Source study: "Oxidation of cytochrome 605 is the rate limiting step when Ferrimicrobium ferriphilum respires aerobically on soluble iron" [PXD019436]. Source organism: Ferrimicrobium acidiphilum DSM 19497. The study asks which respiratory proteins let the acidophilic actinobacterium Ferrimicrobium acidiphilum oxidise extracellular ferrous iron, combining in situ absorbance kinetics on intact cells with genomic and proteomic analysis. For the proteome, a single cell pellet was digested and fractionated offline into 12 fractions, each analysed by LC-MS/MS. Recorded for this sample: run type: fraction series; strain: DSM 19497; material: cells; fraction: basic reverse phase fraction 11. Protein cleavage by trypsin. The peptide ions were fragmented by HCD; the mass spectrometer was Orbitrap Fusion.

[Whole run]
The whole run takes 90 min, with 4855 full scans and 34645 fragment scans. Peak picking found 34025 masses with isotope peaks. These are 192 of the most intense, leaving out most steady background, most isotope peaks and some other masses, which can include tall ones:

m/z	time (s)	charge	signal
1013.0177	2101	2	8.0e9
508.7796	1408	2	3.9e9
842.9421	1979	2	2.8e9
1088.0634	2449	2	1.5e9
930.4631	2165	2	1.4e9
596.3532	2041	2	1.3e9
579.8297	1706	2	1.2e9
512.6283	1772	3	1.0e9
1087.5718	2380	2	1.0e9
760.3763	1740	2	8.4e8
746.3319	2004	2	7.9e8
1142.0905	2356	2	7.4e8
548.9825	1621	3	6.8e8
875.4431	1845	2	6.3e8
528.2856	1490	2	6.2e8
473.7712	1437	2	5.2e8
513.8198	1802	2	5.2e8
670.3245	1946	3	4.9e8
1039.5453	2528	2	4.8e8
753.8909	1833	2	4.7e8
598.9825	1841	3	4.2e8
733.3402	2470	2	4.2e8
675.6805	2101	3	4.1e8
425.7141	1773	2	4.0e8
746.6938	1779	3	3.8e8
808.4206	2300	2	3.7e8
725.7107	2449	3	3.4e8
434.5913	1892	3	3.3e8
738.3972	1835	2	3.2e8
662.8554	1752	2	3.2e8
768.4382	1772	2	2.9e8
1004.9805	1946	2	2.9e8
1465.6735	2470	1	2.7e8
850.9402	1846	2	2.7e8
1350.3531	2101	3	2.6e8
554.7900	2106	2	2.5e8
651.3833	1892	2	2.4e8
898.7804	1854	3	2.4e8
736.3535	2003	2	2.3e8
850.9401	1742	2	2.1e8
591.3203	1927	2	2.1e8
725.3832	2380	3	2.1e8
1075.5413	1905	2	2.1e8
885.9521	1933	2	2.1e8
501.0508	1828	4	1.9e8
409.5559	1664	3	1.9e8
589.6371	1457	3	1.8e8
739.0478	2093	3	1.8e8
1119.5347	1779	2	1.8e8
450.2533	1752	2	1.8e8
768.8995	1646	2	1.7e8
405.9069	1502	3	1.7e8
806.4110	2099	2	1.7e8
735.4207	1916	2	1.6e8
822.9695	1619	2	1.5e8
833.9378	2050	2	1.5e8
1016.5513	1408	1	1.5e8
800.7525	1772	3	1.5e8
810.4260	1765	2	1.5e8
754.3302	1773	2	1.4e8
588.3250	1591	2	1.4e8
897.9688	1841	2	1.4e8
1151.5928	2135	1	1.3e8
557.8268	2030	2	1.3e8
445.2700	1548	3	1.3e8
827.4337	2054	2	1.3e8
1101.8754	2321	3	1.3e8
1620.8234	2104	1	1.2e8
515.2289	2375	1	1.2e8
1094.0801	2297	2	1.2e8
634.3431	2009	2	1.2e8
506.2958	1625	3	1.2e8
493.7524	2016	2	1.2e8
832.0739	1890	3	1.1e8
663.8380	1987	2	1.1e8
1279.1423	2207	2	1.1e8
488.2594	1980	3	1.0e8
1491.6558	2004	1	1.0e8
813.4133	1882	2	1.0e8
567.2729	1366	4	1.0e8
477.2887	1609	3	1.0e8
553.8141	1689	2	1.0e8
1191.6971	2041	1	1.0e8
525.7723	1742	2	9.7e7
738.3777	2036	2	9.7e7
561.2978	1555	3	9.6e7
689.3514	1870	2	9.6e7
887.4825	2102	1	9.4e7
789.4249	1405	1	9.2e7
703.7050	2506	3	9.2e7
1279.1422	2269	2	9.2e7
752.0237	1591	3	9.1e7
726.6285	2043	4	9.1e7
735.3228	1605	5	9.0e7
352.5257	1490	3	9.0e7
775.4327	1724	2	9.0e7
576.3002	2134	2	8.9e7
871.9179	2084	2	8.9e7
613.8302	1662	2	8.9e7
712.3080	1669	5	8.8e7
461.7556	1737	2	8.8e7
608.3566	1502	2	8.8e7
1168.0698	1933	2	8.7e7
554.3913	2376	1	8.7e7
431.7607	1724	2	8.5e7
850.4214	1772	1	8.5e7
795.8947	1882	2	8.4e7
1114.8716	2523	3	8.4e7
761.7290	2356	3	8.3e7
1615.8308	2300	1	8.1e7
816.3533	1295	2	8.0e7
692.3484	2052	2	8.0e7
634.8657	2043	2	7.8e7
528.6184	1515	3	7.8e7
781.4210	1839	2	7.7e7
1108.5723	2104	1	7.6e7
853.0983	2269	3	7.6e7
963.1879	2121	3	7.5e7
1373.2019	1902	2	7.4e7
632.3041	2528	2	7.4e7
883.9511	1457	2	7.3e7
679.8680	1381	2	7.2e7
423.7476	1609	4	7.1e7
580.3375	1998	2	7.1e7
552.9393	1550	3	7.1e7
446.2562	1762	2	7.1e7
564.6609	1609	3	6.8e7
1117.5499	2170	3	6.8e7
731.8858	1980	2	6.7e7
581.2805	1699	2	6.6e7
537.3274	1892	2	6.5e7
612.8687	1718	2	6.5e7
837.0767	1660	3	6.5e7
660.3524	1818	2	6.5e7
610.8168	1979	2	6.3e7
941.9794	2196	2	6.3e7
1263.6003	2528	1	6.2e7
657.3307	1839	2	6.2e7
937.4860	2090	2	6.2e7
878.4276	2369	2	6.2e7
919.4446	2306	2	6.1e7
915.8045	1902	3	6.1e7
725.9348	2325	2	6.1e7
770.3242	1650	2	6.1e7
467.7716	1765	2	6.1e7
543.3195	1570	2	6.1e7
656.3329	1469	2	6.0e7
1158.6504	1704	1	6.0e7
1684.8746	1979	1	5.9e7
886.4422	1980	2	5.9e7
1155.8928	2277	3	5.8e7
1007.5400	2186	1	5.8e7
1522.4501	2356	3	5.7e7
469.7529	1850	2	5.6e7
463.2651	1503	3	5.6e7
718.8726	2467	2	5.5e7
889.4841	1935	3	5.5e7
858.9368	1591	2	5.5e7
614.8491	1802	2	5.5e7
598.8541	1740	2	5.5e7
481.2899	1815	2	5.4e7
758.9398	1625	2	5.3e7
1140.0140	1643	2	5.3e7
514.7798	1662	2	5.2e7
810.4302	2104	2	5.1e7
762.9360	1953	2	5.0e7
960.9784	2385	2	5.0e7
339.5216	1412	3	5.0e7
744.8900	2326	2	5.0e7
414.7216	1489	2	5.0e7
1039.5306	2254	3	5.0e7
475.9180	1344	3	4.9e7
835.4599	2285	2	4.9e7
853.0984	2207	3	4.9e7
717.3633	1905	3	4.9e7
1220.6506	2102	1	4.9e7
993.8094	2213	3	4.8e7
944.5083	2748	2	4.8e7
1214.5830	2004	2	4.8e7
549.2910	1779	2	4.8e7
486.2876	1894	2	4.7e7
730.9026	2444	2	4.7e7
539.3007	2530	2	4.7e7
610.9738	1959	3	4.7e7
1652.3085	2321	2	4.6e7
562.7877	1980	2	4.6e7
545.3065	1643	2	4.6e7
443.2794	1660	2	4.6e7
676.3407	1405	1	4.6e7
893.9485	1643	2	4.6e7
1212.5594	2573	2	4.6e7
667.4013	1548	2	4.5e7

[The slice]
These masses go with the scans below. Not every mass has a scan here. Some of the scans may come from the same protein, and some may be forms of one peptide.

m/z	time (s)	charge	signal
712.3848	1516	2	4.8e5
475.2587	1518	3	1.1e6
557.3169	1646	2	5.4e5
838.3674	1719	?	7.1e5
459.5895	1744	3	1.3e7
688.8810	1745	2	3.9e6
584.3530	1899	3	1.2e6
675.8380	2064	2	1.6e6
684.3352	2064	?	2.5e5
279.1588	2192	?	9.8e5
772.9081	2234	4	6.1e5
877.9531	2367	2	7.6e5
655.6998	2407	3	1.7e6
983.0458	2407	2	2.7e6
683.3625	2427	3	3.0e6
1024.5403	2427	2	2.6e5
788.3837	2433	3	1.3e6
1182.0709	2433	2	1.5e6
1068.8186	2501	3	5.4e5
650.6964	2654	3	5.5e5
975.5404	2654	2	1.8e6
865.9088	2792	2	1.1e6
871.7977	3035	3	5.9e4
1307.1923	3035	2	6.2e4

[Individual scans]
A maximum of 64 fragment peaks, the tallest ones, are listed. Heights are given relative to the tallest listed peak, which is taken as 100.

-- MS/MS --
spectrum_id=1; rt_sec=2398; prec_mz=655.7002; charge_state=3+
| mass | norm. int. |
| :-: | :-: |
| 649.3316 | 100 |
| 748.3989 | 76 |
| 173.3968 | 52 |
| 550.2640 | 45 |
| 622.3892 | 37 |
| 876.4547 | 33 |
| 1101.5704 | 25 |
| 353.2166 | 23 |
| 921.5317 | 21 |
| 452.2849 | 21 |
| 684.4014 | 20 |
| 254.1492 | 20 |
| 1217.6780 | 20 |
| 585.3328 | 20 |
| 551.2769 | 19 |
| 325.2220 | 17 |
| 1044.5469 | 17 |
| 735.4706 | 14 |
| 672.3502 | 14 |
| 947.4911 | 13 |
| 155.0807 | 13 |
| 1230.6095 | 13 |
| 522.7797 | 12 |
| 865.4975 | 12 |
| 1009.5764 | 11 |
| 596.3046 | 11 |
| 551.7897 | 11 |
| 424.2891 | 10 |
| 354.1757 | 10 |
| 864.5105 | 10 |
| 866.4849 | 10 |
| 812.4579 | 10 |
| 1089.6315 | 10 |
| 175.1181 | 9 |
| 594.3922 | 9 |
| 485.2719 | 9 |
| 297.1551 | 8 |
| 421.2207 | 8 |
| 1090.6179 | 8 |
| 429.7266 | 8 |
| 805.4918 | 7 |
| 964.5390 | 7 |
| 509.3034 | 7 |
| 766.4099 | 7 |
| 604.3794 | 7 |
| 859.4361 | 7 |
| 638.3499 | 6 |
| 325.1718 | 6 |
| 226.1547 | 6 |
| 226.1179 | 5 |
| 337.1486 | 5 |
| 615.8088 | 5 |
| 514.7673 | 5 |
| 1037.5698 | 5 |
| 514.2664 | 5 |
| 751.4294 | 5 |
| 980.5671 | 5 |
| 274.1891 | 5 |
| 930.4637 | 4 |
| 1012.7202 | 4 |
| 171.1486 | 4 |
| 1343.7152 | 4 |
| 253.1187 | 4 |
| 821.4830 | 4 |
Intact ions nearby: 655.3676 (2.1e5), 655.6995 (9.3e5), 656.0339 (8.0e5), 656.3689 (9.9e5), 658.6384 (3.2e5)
Match: GPVVVGIIEGPAQVVEM[Oxidation]VR
Match probability: 0.99
Lower-ranked matches: none
Source protein: Nucleoside diphosphate kinase (ndk, A0A0D8FYY3)
Marked peaks: b2+ = 155.0807, y1+ = 175.1181, internal-GPA = 226.1179, a3+ = 226.1547, b3+ = 254.1492, y2+ = 274.1891, internal-PAQ = 297.1551, y5++ = 325.1718, a4+ = 325.2220, b4+ = 353.2166, internal-GPAQ = 354.1757, y3+ = 421.2207, a5+ = 424.2891, y7-H2O++ = 429.7266, b5+ = 452.2849, b6+ = 509.3034, y9-NH3++ = 514.2664, y9-NH3++ M+1 = 514.7673, y9++ = 522.7797, y4+ = 550.2640, y5-CH4SO+ = 585.3328, a7+ = 594.3922, b7-H2O+ = 604.3794, y11++ = 615.8088, b7+ = 622.3892, y5+ = 649.3316, y12++ = 672.3502, y6-CH4SO+ = 684.4014, b8+ = 735.4706, y6+ = 748.3989, y7-CH4SO+ = 812.4579, y7-NH3+ = 859.4361, b9+ = 864.5105, y7+ = 876.4547, b10+ = 921.5317, y8-NH3+ = 930.4637, y8+ = 947.4911, y10-CH4SO+ = 1037.5698, y9+ = 1044.5469, b12+ = 1089.6315, y10+ = 1101.5704, b13+ = 1217.6780, y11+ = 1230.6095

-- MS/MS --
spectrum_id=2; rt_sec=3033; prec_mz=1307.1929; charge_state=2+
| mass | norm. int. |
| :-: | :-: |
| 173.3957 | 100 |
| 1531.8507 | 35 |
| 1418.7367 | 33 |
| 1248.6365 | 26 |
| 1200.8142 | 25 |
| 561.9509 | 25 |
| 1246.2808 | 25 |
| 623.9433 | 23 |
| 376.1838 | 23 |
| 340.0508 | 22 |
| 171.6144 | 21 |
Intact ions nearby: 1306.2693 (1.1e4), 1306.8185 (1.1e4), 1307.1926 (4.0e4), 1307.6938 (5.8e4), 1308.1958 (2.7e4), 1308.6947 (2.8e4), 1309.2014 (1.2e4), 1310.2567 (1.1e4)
Match: IQSLSPEEVVLAVDLVNADEFVAR
Match probability: 0.60
Lower-ranked matches: none
Source protein: Phosphatidylinositol mannoside acyltransferase (FEAC_02660, A0A0D8FY54), if the peptide is right
Marked peaks: y11+ = 1248.6365, y13+ = 1418.7367

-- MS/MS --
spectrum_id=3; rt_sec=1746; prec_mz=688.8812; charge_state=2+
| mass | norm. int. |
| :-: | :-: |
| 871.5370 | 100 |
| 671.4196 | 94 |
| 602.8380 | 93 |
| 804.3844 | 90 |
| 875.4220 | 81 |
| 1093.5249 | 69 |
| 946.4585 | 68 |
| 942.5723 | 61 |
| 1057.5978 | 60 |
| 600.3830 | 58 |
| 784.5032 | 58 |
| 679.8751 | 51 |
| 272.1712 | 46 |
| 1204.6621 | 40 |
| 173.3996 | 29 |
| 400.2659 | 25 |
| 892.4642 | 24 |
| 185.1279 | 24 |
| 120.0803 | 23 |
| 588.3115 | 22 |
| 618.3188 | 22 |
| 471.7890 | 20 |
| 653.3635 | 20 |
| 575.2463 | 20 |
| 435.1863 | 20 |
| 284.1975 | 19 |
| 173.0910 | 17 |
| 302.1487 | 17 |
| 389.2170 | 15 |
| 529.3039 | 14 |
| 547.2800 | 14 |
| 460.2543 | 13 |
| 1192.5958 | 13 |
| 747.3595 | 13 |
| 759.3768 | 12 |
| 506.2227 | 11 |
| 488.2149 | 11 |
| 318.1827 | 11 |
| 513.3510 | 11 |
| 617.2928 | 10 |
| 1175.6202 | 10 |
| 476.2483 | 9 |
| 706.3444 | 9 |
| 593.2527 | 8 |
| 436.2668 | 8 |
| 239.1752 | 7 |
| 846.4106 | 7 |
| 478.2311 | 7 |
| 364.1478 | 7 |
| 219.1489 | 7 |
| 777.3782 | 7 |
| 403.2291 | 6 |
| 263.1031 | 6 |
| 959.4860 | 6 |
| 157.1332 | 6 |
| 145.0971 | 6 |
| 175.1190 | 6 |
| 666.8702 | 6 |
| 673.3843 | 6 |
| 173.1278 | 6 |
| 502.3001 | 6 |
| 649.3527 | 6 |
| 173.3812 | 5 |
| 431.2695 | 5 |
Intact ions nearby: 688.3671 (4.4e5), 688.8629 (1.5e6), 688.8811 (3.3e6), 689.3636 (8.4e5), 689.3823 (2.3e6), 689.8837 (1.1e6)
Match: ATFDASLASLKPR
Match probability: 0.99
Lower-ranked matches: none
Source protein: Quinone oxidoreductase 1 (qorA, A0A0D8FQQ3)
Marked peaks: Imm-F = 120.0803, a2+ = 145.0971, b2+ = 173.0910, y1+ = 175.1190, internal-FD = 263.1031, y2+ = 272.1712, b3-H2O+ = 302.1487, internal-TFD = 364.1478, y3+ = 400.2659, b4+ = 435.1863, y8++ = 436.2668, y9++ = 471.7890, a5+ = 478.2311, b5-H2O+ = 488.2149, b5+ = 506.2227, y4+ = 513.3510, y10++ = 529.3039, b6-H2O+ = 575.2463, b6+ = 593.2527, y5+ = 600.3830, y11++ = 602.8380, y12++ = 653.3635, y6+ = 671.4196, prec-H2O++ = 679.8751, b7+ = 706.3444, b8+ = 777.3782, y7+ = 784.5032, y8+ = 871.5370, y9+ = 942.5723, b10-H2O+ = 959.4860, y10+ = 1057.5978, y11+ = 1204.6621
Likely interfering peptide: IAVFAAGEAATEAR/2 at m/z 688.86, with b2+ = 185.1279, b3+ = 284.1975, y4+ = 476.2483, b5+ = 502.3001, y5+ = 547.2800, y6+ = 618.3188, y7+ = 747.3595, y8+ = 804.3844, y9+ = 875.4220, y10+ = 946.4585, y11+ = 1093.5249, y12+ = 1192.5958

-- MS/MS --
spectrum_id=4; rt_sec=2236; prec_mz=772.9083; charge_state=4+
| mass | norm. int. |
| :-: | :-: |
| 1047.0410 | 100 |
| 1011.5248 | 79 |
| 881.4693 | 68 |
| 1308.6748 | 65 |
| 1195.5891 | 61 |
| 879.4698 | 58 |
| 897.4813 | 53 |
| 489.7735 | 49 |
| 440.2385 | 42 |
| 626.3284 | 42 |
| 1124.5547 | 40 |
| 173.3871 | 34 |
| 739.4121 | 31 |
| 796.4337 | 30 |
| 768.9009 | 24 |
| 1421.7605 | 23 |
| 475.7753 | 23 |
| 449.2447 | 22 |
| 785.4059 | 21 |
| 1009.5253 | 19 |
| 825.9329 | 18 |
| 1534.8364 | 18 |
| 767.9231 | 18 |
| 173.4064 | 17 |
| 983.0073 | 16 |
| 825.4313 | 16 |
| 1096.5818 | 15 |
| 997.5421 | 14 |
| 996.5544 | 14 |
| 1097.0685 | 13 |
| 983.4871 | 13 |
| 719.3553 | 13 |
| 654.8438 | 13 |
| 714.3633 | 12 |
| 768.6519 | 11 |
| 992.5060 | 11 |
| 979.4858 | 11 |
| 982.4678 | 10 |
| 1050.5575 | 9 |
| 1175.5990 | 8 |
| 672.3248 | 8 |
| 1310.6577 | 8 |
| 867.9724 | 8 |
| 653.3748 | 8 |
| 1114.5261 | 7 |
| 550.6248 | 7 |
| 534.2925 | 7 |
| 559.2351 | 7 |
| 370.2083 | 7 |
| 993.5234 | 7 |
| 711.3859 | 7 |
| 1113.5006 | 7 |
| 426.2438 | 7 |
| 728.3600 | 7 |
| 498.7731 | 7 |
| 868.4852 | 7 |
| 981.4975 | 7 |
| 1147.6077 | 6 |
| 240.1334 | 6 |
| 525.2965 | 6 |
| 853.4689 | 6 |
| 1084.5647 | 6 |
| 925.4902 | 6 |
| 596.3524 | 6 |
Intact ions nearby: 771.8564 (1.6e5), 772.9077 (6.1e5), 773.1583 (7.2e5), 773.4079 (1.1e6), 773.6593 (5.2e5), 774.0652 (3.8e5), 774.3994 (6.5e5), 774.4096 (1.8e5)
Match: TRPDGVLGTVAGDDTVLILADQPMGGAHLAK
Match probability: 0.99
Lower-ranked matches: none
Source protein: Arginine repressor (argR, A0A0D8FPX9)
Marked peaks: b7++ = 370.2083, b9-H2O++ = 440.2385, b9++ = 449.2447, b10-H2O++ = 489.7735, b10++ = 498.7731, b11-H2O++ = 525.2965, b11++ = 534.2925, y6+ = 596.3524, b6+ = 626.3284, y7+ = 653.3748, y13++ = 654.8438, y14++ = 711.3859, b15-H2O++ = 719.3553, b15++ = 728.3600, b7+ = 739.4121, y15++ = 767.9231, prec-NH3++++ = 768.6519, prec-NH3++++ M+1 = 768.9009, b8+ = 796.4337, b17-H2O++ = 825.4313, b17-NH3++ = 825.9329, y17++ = 867.9724, b9-H2O+ = 879.4698, y9+ = 881.4693, b9+ = 897.4813, y18++ = 925.4902, b30+++ = 981.4975, y19++ = 983.0073, y10-NH3+ = 992.5060, b10+ = 996.5544, y10+ = 1009.5253, y20++ = 1011.5248, y21++ = 1047.0410, b11-NH3+ = 1050.5575, y22++ = 1096.5818, y11+ = 1124.5547, y24++ = 1175.5990, y12+ = 1195.5891, y13+ = 1308.6748, y14+ = 1421.7605, y15+ = 1534.8364

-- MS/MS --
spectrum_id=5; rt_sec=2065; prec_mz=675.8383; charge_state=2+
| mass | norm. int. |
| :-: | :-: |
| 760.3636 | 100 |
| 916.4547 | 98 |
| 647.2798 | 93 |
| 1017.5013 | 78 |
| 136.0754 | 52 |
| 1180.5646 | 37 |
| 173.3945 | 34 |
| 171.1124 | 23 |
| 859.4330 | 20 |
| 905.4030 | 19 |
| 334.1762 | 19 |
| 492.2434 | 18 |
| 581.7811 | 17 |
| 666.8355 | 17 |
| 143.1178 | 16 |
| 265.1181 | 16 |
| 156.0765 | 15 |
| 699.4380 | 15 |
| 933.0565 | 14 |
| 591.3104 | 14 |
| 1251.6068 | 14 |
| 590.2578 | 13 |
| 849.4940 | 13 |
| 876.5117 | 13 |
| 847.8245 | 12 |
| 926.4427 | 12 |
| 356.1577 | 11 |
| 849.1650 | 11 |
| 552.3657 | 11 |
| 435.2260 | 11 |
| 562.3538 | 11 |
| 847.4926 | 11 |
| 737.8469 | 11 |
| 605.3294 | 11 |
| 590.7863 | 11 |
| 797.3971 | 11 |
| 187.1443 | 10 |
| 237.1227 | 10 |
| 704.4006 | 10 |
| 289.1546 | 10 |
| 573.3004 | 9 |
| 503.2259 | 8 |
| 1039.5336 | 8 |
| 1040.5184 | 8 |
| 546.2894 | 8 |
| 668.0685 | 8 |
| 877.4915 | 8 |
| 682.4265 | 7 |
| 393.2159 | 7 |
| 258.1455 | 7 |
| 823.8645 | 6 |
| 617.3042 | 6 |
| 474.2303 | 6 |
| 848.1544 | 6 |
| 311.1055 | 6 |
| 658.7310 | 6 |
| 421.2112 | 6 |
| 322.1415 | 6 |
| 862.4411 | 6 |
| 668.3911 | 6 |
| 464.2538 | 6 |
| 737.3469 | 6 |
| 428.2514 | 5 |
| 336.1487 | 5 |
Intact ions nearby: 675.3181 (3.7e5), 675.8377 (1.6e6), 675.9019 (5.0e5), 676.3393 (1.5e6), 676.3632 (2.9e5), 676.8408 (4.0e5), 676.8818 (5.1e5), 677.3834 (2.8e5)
Match: VAYTGVLGSFAEH
Match probability: 0.99
Lower-ranked matches: none
Source protein: Quinone oxidoreductase 1 (qorA, A0A0D8FQQ3)
Marked peaks: Imm-Y = 136.0754, a2+ = 143.1178, y1+ = 156.0765, b2+ = 171.1124, internal-YT-CO = 237.1227, internal-TGV = 258.1455, internal-YT = 265.1181, internal-YTG = 322.1415, b3+ = 334.1762, y3+ = 356.1577, y8-H2O++ = 421.2112, b4+ = 435.2260, a5+ = 464.2538, b5-H2O+ = 474.2303, b5+ = 492.2434, y4+ = 503.2259, b6-H2O+ = 573.3004, y11-H2O++ = 581.7811, y5+ = 590.2578, y11++ = 590.7863, b6+ = 591.3104, y12-H2O++ = 617.3042, y6+ = 647.2798, prec-H2O++ = 666.8355, b7+ = 704.4006, y7+ = 760.3636, y8+ = 859.4330, y9+ = 916.4547, y10+ = 1017.5013, y11+ = 1180.5646, y12+ = 1251.6068

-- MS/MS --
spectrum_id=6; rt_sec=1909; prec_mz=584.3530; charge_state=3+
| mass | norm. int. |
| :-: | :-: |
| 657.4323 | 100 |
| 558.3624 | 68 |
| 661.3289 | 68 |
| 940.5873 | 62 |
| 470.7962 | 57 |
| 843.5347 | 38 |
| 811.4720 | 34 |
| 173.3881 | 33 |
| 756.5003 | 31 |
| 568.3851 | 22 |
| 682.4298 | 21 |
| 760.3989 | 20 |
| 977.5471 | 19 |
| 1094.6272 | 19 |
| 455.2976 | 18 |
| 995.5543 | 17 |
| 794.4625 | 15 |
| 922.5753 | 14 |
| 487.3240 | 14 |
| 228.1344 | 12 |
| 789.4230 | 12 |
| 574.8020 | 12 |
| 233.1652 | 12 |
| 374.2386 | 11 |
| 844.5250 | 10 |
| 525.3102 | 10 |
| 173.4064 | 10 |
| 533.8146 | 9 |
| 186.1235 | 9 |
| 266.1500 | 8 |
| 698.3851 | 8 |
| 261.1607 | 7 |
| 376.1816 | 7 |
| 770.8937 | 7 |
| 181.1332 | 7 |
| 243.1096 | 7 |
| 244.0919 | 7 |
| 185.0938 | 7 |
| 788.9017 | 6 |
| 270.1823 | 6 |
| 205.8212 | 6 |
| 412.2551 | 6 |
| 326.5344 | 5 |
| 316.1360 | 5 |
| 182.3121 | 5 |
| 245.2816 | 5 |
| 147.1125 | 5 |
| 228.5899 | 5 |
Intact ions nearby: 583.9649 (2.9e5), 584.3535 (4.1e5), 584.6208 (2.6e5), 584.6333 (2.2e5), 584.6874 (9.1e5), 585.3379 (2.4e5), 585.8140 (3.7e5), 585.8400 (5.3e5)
Match: GKGIVLNEPSVVAINIK
Match probability: 0.99
Lower-ranked matches: none
Source protein: Cell shape-determining protein MreB (mreB1, A0A0D8FY42)
Marked peaks: y1+ = 147.1125, internal-PS = 185.0938, b2+ = 186.1235, internal-LN = 228.1344, internal-NE = 244.0919, internal-GIV = 270.1823, y3+ = 374.2386, internal-AINI = 412.2551, b5+ = 455.2976, y9++ = 470.7962, y4+ = 487.3240, y5+ = 558.3624, b6+ = 568.3851, y6+ = 657.4323, b7+ = 682.4298, y7+ = 756.5003, b16-NH3++ = 794.4625, b8+ = 811.4720, y8+ = 843.5347, y9-H2O+ = 922.5753, y9+ = 940.5873, b10-H2O+ = 977.5471, b10+ = 995.5543, b11+ = 1094.6272

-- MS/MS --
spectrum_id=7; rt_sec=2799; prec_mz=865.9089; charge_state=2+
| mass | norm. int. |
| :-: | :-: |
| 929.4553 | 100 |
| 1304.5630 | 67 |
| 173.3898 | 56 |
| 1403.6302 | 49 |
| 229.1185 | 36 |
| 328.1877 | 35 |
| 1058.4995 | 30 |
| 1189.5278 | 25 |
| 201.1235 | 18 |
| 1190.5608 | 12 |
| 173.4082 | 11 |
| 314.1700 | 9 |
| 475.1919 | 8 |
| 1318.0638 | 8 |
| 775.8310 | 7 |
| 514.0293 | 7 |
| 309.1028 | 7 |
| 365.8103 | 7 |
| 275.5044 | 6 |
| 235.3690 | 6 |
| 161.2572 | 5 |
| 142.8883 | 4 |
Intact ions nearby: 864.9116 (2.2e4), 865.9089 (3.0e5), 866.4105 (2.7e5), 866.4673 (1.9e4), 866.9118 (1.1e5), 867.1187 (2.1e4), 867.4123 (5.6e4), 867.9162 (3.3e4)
Match: DLVVDMEPFFAQ[Deamidated]YR
Match probability: 0.80
Lower-ranked matches: none
Source protein: Fumarate reductase iron-sulfur subunit (sdhB, A0A0D8FTF3), if the peptide is right
Marked peaks: a2+ = 201.1235, b2+ = 229.1185, internal-VVD = 314.1700, b3+ = 328.1877, y7+ = 929.4553, y8+ = 1058.4995, y9+ = 1189.5278, y10+ = 1304.5630, y11+ = 1403.6302

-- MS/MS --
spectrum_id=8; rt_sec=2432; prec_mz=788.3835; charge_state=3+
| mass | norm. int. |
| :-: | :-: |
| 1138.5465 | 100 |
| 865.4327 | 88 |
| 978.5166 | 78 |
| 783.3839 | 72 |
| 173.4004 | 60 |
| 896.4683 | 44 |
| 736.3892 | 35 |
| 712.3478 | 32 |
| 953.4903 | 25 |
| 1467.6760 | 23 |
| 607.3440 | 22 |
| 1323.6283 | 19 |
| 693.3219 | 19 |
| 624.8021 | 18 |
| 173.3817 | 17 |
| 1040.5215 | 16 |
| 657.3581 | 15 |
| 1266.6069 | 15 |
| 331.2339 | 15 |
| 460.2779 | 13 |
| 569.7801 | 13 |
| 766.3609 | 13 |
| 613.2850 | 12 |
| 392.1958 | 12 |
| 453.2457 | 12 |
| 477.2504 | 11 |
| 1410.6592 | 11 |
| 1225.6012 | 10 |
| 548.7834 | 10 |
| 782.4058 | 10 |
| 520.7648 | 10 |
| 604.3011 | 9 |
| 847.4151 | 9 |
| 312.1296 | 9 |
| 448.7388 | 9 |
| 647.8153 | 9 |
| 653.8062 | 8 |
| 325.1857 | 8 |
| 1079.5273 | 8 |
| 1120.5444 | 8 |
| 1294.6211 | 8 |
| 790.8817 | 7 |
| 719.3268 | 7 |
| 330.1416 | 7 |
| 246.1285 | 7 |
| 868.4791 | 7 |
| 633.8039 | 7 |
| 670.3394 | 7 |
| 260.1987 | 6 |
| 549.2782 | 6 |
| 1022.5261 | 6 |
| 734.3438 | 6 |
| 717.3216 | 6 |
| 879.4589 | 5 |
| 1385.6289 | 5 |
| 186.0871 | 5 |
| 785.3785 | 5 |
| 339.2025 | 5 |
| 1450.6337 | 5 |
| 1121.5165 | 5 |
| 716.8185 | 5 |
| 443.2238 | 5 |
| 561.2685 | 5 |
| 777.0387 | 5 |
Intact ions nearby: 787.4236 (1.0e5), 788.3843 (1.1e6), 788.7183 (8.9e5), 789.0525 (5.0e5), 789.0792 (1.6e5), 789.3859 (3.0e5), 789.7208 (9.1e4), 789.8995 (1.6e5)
Match: NPLQC[Carbamidomethyl]VALGSGQC[Carbamidomethyl]LEEFEALK
Match probability: 0.90
Lower-ranked matches: PNLQC[Carbamidomethyl]VALGSGQC[Carbamidomethyl]LEEFEALK, probability 0.10
Source protein: Cell shape-determining protein MreB (mreB1, A0A0D8FY42)
Marked peaks (best match): internal-GQ = 186.0871, y2+ = 260.1987, b3+ = 325.1857, internal-GSGQ = 330.1416, y3+ = 331.2339, internal-PLQ = 339.2025, b4+ = 453.2457, y4+ = 460.2779, y9-NH3++ = 561.2685, y9++ = 569.7801, y5+ = 607.3440, y10-H2O++ = 624.8021, y10++ = 633.8039, y11-NH3++ = 653.8062, b6+ = 712.3478, y13++ = 734.3438, y6+ = 736.3892, b7-NH3+ = 766.3609, b7+ = 783.3839, y14++ = 790.8817, y7-H2O+ = 847.4151, y7+ = 865.4327, b8+ = 896.4683, b9+ = 953.4903, y8+ = 978.5166, b10+ = 1040.5215, b11-H2O+ = 1079.5273, y9-H2O+ = 1120.5444, y9-NH3+ = 1121.5165, y9+ = 1138.5465, b12+ = 1225.6012, y10+ = 1266.6069, y11+ = 1323.6283, b13+ = 1385.6289, y12+ = 1410.6592, y13+ = 1467.6760

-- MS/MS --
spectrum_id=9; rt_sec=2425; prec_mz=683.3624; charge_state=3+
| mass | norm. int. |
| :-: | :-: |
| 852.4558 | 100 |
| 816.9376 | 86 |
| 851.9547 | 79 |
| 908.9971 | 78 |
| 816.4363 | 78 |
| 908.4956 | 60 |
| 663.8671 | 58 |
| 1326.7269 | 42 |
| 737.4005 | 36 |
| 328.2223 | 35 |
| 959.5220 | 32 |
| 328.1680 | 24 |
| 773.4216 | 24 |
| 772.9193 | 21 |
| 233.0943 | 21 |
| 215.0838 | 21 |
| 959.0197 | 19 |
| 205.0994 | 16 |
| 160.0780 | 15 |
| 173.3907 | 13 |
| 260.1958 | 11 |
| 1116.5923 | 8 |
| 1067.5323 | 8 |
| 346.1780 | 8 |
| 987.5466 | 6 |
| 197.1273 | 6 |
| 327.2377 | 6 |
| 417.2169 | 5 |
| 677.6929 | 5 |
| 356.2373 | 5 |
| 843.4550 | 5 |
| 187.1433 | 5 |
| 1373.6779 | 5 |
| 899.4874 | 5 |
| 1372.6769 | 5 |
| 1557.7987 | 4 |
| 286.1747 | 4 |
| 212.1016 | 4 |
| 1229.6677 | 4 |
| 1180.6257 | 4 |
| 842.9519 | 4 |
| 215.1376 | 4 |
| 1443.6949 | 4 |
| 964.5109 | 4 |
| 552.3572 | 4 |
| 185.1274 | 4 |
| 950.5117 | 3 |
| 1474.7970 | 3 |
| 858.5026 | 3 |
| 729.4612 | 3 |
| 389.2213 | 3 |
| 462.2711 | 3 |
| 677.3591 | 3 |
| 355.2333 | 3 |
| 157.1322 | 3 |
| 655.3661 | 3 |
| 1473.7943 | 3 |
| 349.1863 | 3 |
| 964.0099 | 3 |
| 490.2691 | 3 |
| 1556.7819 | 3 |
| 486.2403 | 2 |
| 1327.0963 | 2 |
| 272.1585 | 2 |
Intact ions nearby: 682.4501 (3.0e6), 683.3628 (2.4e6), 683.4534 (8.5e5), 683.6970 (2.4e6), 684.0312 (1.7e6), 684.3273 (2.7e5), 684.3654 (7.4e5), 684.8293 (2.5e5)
Match: MTLASAFPLEEELRAEIK
Match probability: 0.99
Lower-ranked matches: none
Source protein: Cell shape-determining protein MreB (mreB1, A0A0D8FY42)
Marked peaks: internal-LA-CO = 157.1322, internal-LA = 185.1274, internal-TL-CO = 187.1433, internal-TL-H2O = 197.1273, a2+ = 205.0994, b2-H2O+ = 215.0838, internal-TL = 215.1376, b2+ = 233.0943, y2+ = 260.1958, internal-LAS = 272.1585, internal-TLA = 286.1747, b3-H2O+ = 328.1680, b3+ = 346.1780, a4+ = 389.2213, b4+ = 417.2169, b5-H2O+ = 486.2403, y11++ = 663.8671, prec-H2O+++ = 677.3591, prec-NH3+++ = 677.6929, y6+ = 729.4612, y12++ = 737.4005, y13++ = 772.9193, y13++ M+1 = 773.4216, y14++ = 816.4363, y14++ M+1 = 816.9376, y15-H2O++ = 842.9519, y15-H2O++ M+1 = 843.4550, y15++ = 851.9547, y15++ M+1 = 852.4558, y7+ = 858.5026, y16-H2O++ = 899.4874, y16++ = 908.4956, y16++ M+1 = 908.9971, y17-NH3++ = 950.5117, y17++ = 959.0197, y17++ M+1 = 959.5220, y8+ = 987.5466, y9+ = 1116.5923, y10+ = 1229.6677, y11+ = 1326.7269, y12+ = 1473.7943, y12+ M+1 = 1474.7970

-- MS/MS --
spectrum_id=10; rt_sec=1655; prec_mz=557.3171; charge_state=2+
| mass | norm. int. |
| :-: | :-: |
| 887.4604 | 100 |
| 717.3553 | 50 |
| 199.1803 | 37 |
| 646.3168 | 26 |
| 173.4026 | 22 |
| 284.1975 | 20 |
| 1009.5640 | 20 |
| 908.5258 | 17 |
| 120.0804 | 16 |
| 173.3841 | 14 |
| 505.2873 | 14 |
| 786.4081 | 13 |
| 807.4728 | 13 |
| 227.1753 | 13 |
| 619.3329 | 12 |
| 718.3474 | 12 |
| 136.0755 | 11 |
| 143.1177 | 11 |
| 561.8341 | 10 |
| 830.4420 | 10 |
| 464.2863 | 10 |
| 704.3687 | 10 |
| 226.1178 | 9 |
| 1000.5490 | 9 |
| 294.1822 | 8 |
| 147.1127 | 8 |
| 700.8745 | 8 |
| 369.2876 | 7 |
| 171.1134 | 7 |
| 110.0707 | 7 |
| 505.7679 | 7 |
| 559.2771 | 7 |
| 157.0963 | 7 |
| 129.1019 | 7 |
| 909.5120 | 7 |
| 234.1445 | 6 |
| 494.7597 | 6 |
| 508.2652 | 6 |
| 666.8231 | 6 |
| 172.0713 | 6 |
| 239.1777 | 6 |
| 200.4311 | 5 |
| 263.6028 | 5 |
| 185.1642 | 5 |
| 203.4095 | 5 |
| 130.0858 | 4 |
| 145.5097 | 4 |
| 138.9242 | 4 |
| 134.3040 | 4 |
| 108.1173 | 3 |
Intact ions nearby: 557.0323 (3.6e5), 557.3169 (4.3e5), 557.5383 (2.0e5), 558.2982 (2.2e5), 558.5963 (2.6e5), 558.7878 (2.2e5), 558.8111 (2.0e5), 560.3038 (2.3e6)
Match: LLGLASERPSA
Match probability: 0.99
Lower-ranked matches: none
Source protein: Uncharacterized protein (FEAC_12110, A0A0D8FUY0)
Marked peaks: internal-LG-CO = 143.1177, internal-LG = 171.1134, a2+ = 199.1803, b2+ = 227.1753, b3+ = 284.1975, y5+ = 559.2771, y6+ = 646.3168, y7+ = 717.3553, y8+ = 830.4420, y9+ = 887.4604, y10+ = 1000.5490

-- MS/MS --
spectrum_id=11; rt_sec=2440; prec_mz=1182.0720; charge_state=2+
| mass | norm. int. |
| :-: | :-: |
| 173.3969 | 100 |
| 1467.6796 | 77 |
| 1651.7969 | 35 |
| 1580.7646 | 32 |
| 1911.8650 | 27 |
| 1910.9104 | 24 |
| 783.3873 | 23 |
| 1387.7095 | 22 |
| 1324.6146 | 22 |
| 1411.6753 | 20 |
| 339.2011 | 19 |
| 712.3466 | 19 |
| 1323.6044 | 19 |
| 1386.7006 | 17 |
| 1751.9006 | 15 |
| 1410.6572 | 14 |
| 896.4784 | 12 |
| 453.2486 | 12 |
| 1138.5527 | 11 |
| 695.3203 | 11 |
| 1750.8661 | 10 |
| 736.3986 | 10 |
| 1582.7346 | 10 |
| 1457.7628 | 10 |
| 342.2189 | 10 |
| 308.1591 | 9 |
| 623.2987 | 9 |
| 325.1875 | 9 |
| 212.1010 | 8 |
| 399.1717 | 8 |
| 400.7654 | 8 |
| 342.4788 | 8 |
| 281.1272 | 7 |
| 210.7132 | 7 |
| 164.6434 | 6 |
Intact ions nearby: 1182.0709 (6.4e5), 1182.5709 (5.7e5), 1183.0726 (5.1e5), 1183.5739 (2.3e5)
The same neutral mass as scan 8, at another charge and at about the same time. Shared peaks include that scan's b6+, b7+, b8+, y6+, y9+, y11+, y12+ and y13+.
Match: NPLQC[Carbamidomethyl]VALGSGQC[Carbamidomethyl]LEEFEALK
Match probability: 0.99
Lower-ranked matches: none
Source protein: Cell shape-determining protein MreB (mreB1, A0A0D8FY42)
Marked peaks: b2+ = 212.1010, b3-NH3+ = 308.1591, b3+ = 325.1875, internal-PLQ = 339.2011, b4+ = 453.2486, b6-NH3+ = 695.3203, b6+ = 712.3466, y6+ = 736.3986, b7+ = 783.3873, b8+ = 896.4784, y9+ = 1138.5527, y11+ = 1323.6044, y11+ M+1 = 1324.6146, y12+ = 1410.6572, y13+ = 1467.6796, y14+ = 1580.7646, y15+ = 1651.7969, y16+ = 1750.8661, y17+ = 1910.9104

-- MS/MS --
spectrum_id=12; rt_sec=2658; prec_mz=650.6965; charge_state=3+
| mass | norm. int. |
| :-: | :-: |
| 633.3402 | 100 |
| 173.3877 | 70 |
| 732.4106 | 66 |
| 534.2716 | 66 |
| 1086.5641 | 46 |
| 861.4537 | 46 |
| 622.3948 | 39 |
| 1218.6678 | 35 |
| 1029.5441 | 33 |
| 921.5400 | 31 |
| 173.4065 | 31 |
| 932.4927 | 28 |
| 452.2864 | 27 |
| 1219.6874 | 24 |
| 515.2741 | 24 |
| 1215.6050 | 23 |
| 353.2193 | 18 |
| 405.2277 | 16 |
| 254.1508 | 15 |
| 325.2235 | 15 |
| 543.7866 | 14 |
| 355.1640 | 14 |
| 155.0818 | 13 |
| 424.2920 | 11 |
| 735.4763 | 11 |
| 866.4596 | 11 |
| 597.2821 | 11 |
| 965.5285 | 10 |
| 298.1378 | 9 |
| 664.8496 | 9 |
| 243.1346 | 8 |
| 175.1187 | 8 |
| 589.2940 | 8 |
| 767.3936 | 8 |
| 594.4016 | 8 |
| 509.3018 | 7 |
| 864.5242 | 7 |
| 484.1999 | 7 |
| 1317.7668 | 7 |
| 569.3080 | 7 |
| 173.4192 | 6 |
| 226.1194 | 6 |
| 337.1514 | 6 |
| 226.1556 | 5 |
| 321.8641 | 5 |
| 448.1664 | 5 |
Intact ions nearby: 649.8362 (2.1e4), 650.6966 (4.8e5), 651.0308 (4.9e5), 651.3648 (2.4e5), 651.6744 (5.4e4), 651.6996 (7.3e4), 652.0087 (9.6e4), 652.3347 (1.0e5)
Against scan 1, the neutral mass is about 15.01 Da lighter. Recurring here: that scan's b4+, b5+, b6+, b7+, b8+, b9+, b10+ and y1+. Moved by the same mass, divided by the ion's charge: that scan's y7+ to 861.4537, y8+ to 932.4927, y9+ to 1029.5441, y9++ to 515.2741, y10+ to 1086.5641.
Match: GPVVVGIIEGPAQ[Deamidated]VVEMVR
Match probability: 0.99
Lower-ranked matches: none
Source protein: Nucleoside diphosphate kinase (ndk, A0A0D8FYY3)
Marked peaks: b2+ = 155.0818, y1+ = 175.1187, internal-GPA = 226.1194, a3+ = 226.1556, internal-IE = 243.1346, b3+ = 254.1508, internal-PAQ[Deamidated] = 298.1378, a4+ = 325.2235, b4+ = 353.2193, internal-EGPA = 355.1640, y3+ = 405.2277, a5+ = 424.2920, b5+ = 452.2864, b6+ = 509.3018, y9++ = 515.2741, y4+ = 534.2716, y10++ = 543.7866, a7+ = 594.4016, b7+ = 622.3948, y5+ = 633.3402, y12++ = 664.8496, y6+ = 732.4106, b8+ = 735.4763, y7+ = 861.4537, b9+ = 864.5242, b10+ = 921.5400, y8+ = 932.4927, y9+ = 1029.5441, y10+ = 1086.5641, y11+ = 1215.6050, b13+ = 1218.6678

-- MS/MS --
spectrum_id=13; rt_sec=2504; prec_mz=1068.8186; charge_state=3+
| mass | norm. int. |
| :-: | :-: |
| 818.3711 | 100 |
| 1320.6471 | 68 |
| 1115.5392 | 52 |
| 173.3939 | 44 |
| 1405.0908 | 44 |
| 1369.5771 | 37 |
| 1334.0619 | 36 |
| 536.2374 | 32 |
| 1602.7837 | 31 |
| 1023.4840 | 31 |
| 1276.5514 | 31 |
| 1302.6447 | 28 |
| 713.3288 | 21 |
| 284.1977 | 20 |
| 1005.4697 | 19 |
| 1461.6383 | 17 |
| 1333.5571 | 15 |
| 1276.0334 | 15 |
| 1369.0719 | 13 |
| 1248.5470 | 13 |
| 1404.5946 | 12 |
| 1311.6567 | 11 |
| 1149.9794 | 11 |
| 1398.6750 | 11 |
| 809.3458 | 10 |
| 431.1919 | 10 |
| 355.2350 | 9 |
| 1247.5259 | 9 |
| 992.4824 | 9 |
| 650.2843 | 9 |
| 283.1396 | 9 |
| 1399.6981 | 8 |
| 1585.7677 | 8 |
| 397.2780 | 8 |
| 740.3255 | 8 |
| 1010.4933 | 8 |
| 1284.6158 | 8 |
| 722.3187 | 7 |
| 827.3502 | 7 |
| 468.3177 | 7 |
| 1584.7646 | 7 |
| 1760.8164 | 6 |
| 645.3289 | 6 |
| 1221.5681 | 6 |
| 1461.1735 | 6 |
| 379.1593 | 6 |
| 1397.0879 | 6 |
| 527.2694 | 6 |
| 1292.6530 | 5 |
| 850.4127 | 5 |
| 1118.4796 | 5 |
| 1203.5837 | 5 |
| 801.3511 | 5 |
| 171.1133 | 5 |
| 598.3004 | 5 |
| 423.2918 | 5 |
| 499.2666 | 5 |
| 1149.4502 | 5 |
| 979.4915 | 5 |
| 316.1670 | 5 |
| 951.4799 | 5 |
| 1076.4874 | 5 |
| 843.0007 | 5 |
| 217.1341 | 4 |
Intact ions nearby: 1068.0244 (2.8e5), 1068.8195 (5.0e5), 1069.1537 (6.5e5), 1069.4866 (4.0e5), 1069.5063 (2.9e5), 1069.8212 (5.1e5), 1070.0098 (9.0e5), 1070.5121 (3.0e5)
Match: GIILAAN[Deamidated]GPVFSAGHDFSEMAGQDYAYMDR
Match probability: 0.90
Lower-ranked matches: none
Source protein: Enoyl-CoA hydratase domain-containing protein 3, mitochondrial (scpB, A0A0D8FYW5)
Marked peaks: b2+ = 171.1133, b3+ = 284.1977, b4+ = 397.2780, b5+ = 468.3177, y20++ = 1149.4502, y22++ = 1247.5259, y23++ = 1276.0334, y24++ = 1333.5571, y24++ M+1 = 1334.0619, y25++ = 1369.0719, y25++ M+1 = 1369.5771, y26++ = 1404.5946

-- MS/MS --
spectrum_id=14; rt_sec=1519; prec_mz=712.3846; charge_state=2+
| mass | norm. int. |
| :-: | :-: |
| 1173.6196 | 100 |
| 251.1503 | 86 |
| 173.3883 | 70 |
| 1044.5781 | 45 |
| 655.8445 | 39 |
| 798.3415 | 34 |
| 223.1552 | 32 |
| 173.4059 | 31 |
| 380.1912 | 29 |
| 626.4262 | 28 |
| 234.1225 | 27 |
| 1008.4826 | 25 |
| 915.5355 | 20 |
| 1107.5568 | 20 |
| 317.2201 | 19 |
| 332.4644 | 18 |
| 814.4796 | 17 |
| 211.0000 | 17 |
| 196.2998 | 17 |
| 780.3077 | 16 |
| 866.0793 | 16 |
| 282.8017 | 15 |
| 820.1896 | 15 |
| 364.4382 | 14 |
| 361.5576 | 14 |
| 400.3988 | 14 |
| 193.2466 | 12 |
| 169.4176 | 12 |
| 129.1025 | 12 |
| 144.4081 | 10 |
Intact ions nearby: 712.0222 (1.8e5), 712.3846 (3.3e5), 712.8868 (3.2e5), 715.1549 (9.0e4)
Match: LHEETGMPIVVAK
Match probability: 0.99
Lower-ranked matches: none
Source protein: Cell shape-determining protein MreB (mreB1, A0A0D8FY42)
Marked peaks: y1-H2O+ = 129.1025, a2+ = 223.1552, b2+ = 251.1503, y3+ = 317.2201, b3+ = 380.1912, y6+ = 626.4262, y12++ = 655.8445, b7+ = 798.3415, y8+ = 814.4796, y9+ = 915.5355, b9+ = 1008.4826, y10+ = 1044.5781, b10+ = 1107.5568, y11+ = 1173.6196

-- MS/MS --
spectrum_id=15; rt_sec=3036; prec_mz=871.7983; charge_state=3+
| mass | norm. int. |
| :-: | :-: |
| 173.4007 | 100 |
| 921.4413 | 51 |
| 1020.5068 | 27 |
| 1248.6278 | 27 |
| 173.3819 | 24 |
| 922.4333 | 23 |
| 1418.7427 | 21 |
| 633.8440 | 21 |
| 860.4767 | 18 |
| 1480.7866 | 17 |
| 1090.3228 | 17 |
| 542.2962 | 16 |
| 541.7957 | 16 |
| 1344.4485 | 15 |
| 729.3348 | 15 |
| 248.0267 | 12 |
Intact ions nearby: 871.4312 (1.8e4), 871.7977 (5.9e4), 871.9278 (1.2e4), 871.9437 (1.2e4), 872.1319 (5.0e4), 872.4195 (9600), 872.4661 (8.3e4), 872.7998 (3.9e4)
Match: IQSLSPEEVVLAVDLVNADEFVAR
Match probability: 0.60
Lower-ranked matches: none
Source protein: Phosphatidylinositol mannoside acyltransferase (FEAC_02660, A0A0D8FY54), if the peptide is right
Marked peaks: y8+ = 921.4413, y9+ = 1020.5068, y11+ = 1248.6278, y13+ = 1418.7427, b14+ = 1480.7866

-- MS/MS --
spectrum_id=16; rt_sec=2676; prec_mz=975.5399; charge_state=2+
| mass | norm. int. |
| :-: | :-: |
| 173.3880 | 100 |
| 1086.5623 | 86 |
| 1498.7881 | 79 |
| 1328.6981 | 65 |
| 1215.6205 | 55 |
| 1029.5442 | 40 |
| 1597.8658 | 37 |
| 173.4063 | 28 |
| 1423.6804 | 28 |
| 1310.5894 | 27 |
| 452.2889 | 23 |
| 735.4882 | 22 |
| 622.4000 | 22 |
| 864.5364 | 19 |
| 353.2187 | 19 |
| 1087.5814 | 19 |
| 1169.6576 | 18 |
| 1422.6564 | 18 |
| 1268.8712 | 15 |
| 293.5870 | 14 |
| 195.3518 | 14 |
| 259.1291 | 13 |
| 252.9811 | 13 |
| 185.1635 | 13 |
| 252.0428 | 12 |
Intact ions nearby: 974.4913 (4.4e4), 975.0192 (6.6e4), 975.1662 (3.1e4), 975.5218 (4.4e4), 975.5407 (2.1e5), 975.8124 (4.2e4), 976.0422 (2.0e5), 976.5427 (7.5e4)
Same neutral mass as scan 12, at another charge and at about the same time. The peaks in common include that scan's b4+, b5+, b7+, b8+, y9+, y10+ and y11+.
Match: GPVVVGIIEGPAQ[Deamidated]VVEMVR
Match probability: 0.75
Lower-ranked matches: none
Source protein: Nucleoside diphosphate kinase (ndk, A0A0D8FYY3), if the peptide is right
Marked peaks: b4+ = 353.2187, b5+ = 452.2889, b7+ = 622.4000, b8+ = 735.4882, y9+ = 1029.5442, y10+ = 1086.5623, y11+ = 1215.6205, y12+ = 1328.6981, y14+ = 1498.7881, y15+ = 1597.8658

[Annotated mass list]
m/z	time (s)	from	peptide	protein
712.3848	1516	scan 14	LHEETGMPIVVAK	mreB1
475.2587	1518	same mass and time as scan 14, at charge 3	LHEETGMPIVVAK	mreB1
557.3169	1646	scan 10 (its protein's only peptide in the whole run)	LLGLASERPSA	Uncharacterized protein (A0A0D8FUY0) (rests on one peptide)
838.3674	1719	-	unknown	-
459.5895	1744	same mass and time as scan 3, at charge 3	ATFDASLASLKPR	qorA
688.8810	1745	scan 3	ATFDASLASLKPR	qorA
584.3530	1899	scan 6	GKGIVLNEPSVVAINIK	mreB1
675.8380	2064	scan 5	VAYTGVLGSFAEH	qorA
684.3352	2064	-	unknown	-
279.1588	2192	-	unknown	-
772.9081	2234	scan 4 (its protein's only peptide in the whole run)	TRPDGVLGTVAGDDTVLILADQPMGGAHLAK	argR (rests on one peptide)
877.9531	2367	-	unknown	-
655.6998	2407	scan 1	GPVVVGIIEGPAQVVEM[Oxidation]VR	ndk
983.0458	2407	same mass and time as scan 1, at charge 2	GPVVVGIIEGPAQVVEM[Oxidation]VR	ndk
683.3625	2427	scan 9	MTLASAFPLEEELRAEIK	mreB1
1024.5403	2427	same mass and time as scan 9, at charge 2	MTLASAFPLEEELRAEIK	mreB1
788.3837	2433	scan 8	NPLQC[Carbamidomethyl]VALGSGQC[Carbamidomethyl]LEEFEALK	mreB1
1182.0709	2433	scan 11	NPLQC[Carbamidomethyl]VALGSGQC[Carbamidomethyl]LEEFEALK	mreB1
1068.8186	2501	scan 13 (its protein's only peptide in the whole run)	GIILAAN[Deamidated]GPVFSAGHDFSEMAGQDYAYMDR	scpB (rests on one peptide)
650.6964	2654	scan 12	GPVVVGIIEGPAQ[Deamidated]VVEMVR	ndk
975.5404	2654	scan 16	GPVVVGIIEGPAQ[Deamidated]VVEMVR (uncertain)	ndk, if the peptide is right
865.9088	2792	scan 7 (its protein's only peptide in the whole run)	DLVVDMEPFFAQ[Deamidated]YR (uncertain)	sdhB, if the peptide is right (rests on one peptide)
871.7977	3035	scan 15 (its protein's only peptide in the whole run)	IQSLSPEEVVLAVDLVNADEFVAR (uncertain)	Phosphatidylinositol mannoside acyltransferase (A0A0D8FY54), if the peptide is right (rests on one peptide)
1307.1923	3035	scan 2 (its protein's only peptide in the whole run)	IQSLSPEEVVLAVDLVNADEFVAR (uncertain)	Phosphatidylinositol mannoside acyltransferase (A0A0D8FY54), if the peptide is right (rests on one peptide)

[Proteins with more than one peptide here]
- Scans 3 and 5: 2 peptides of Quinone oxidoreductase 1 (qorA, A0A0D8FQQ3). These scans cover residues 83-95 and 213-225 of its 318 residues.
- Scans 6, 8, 9, 11 and 14: 4 peptides of Cell shape-determining protein MreB (mreB1, A0A0D8FY42). These scans cover residues 28-44, 215-232 and 302-335 of its 343 residues.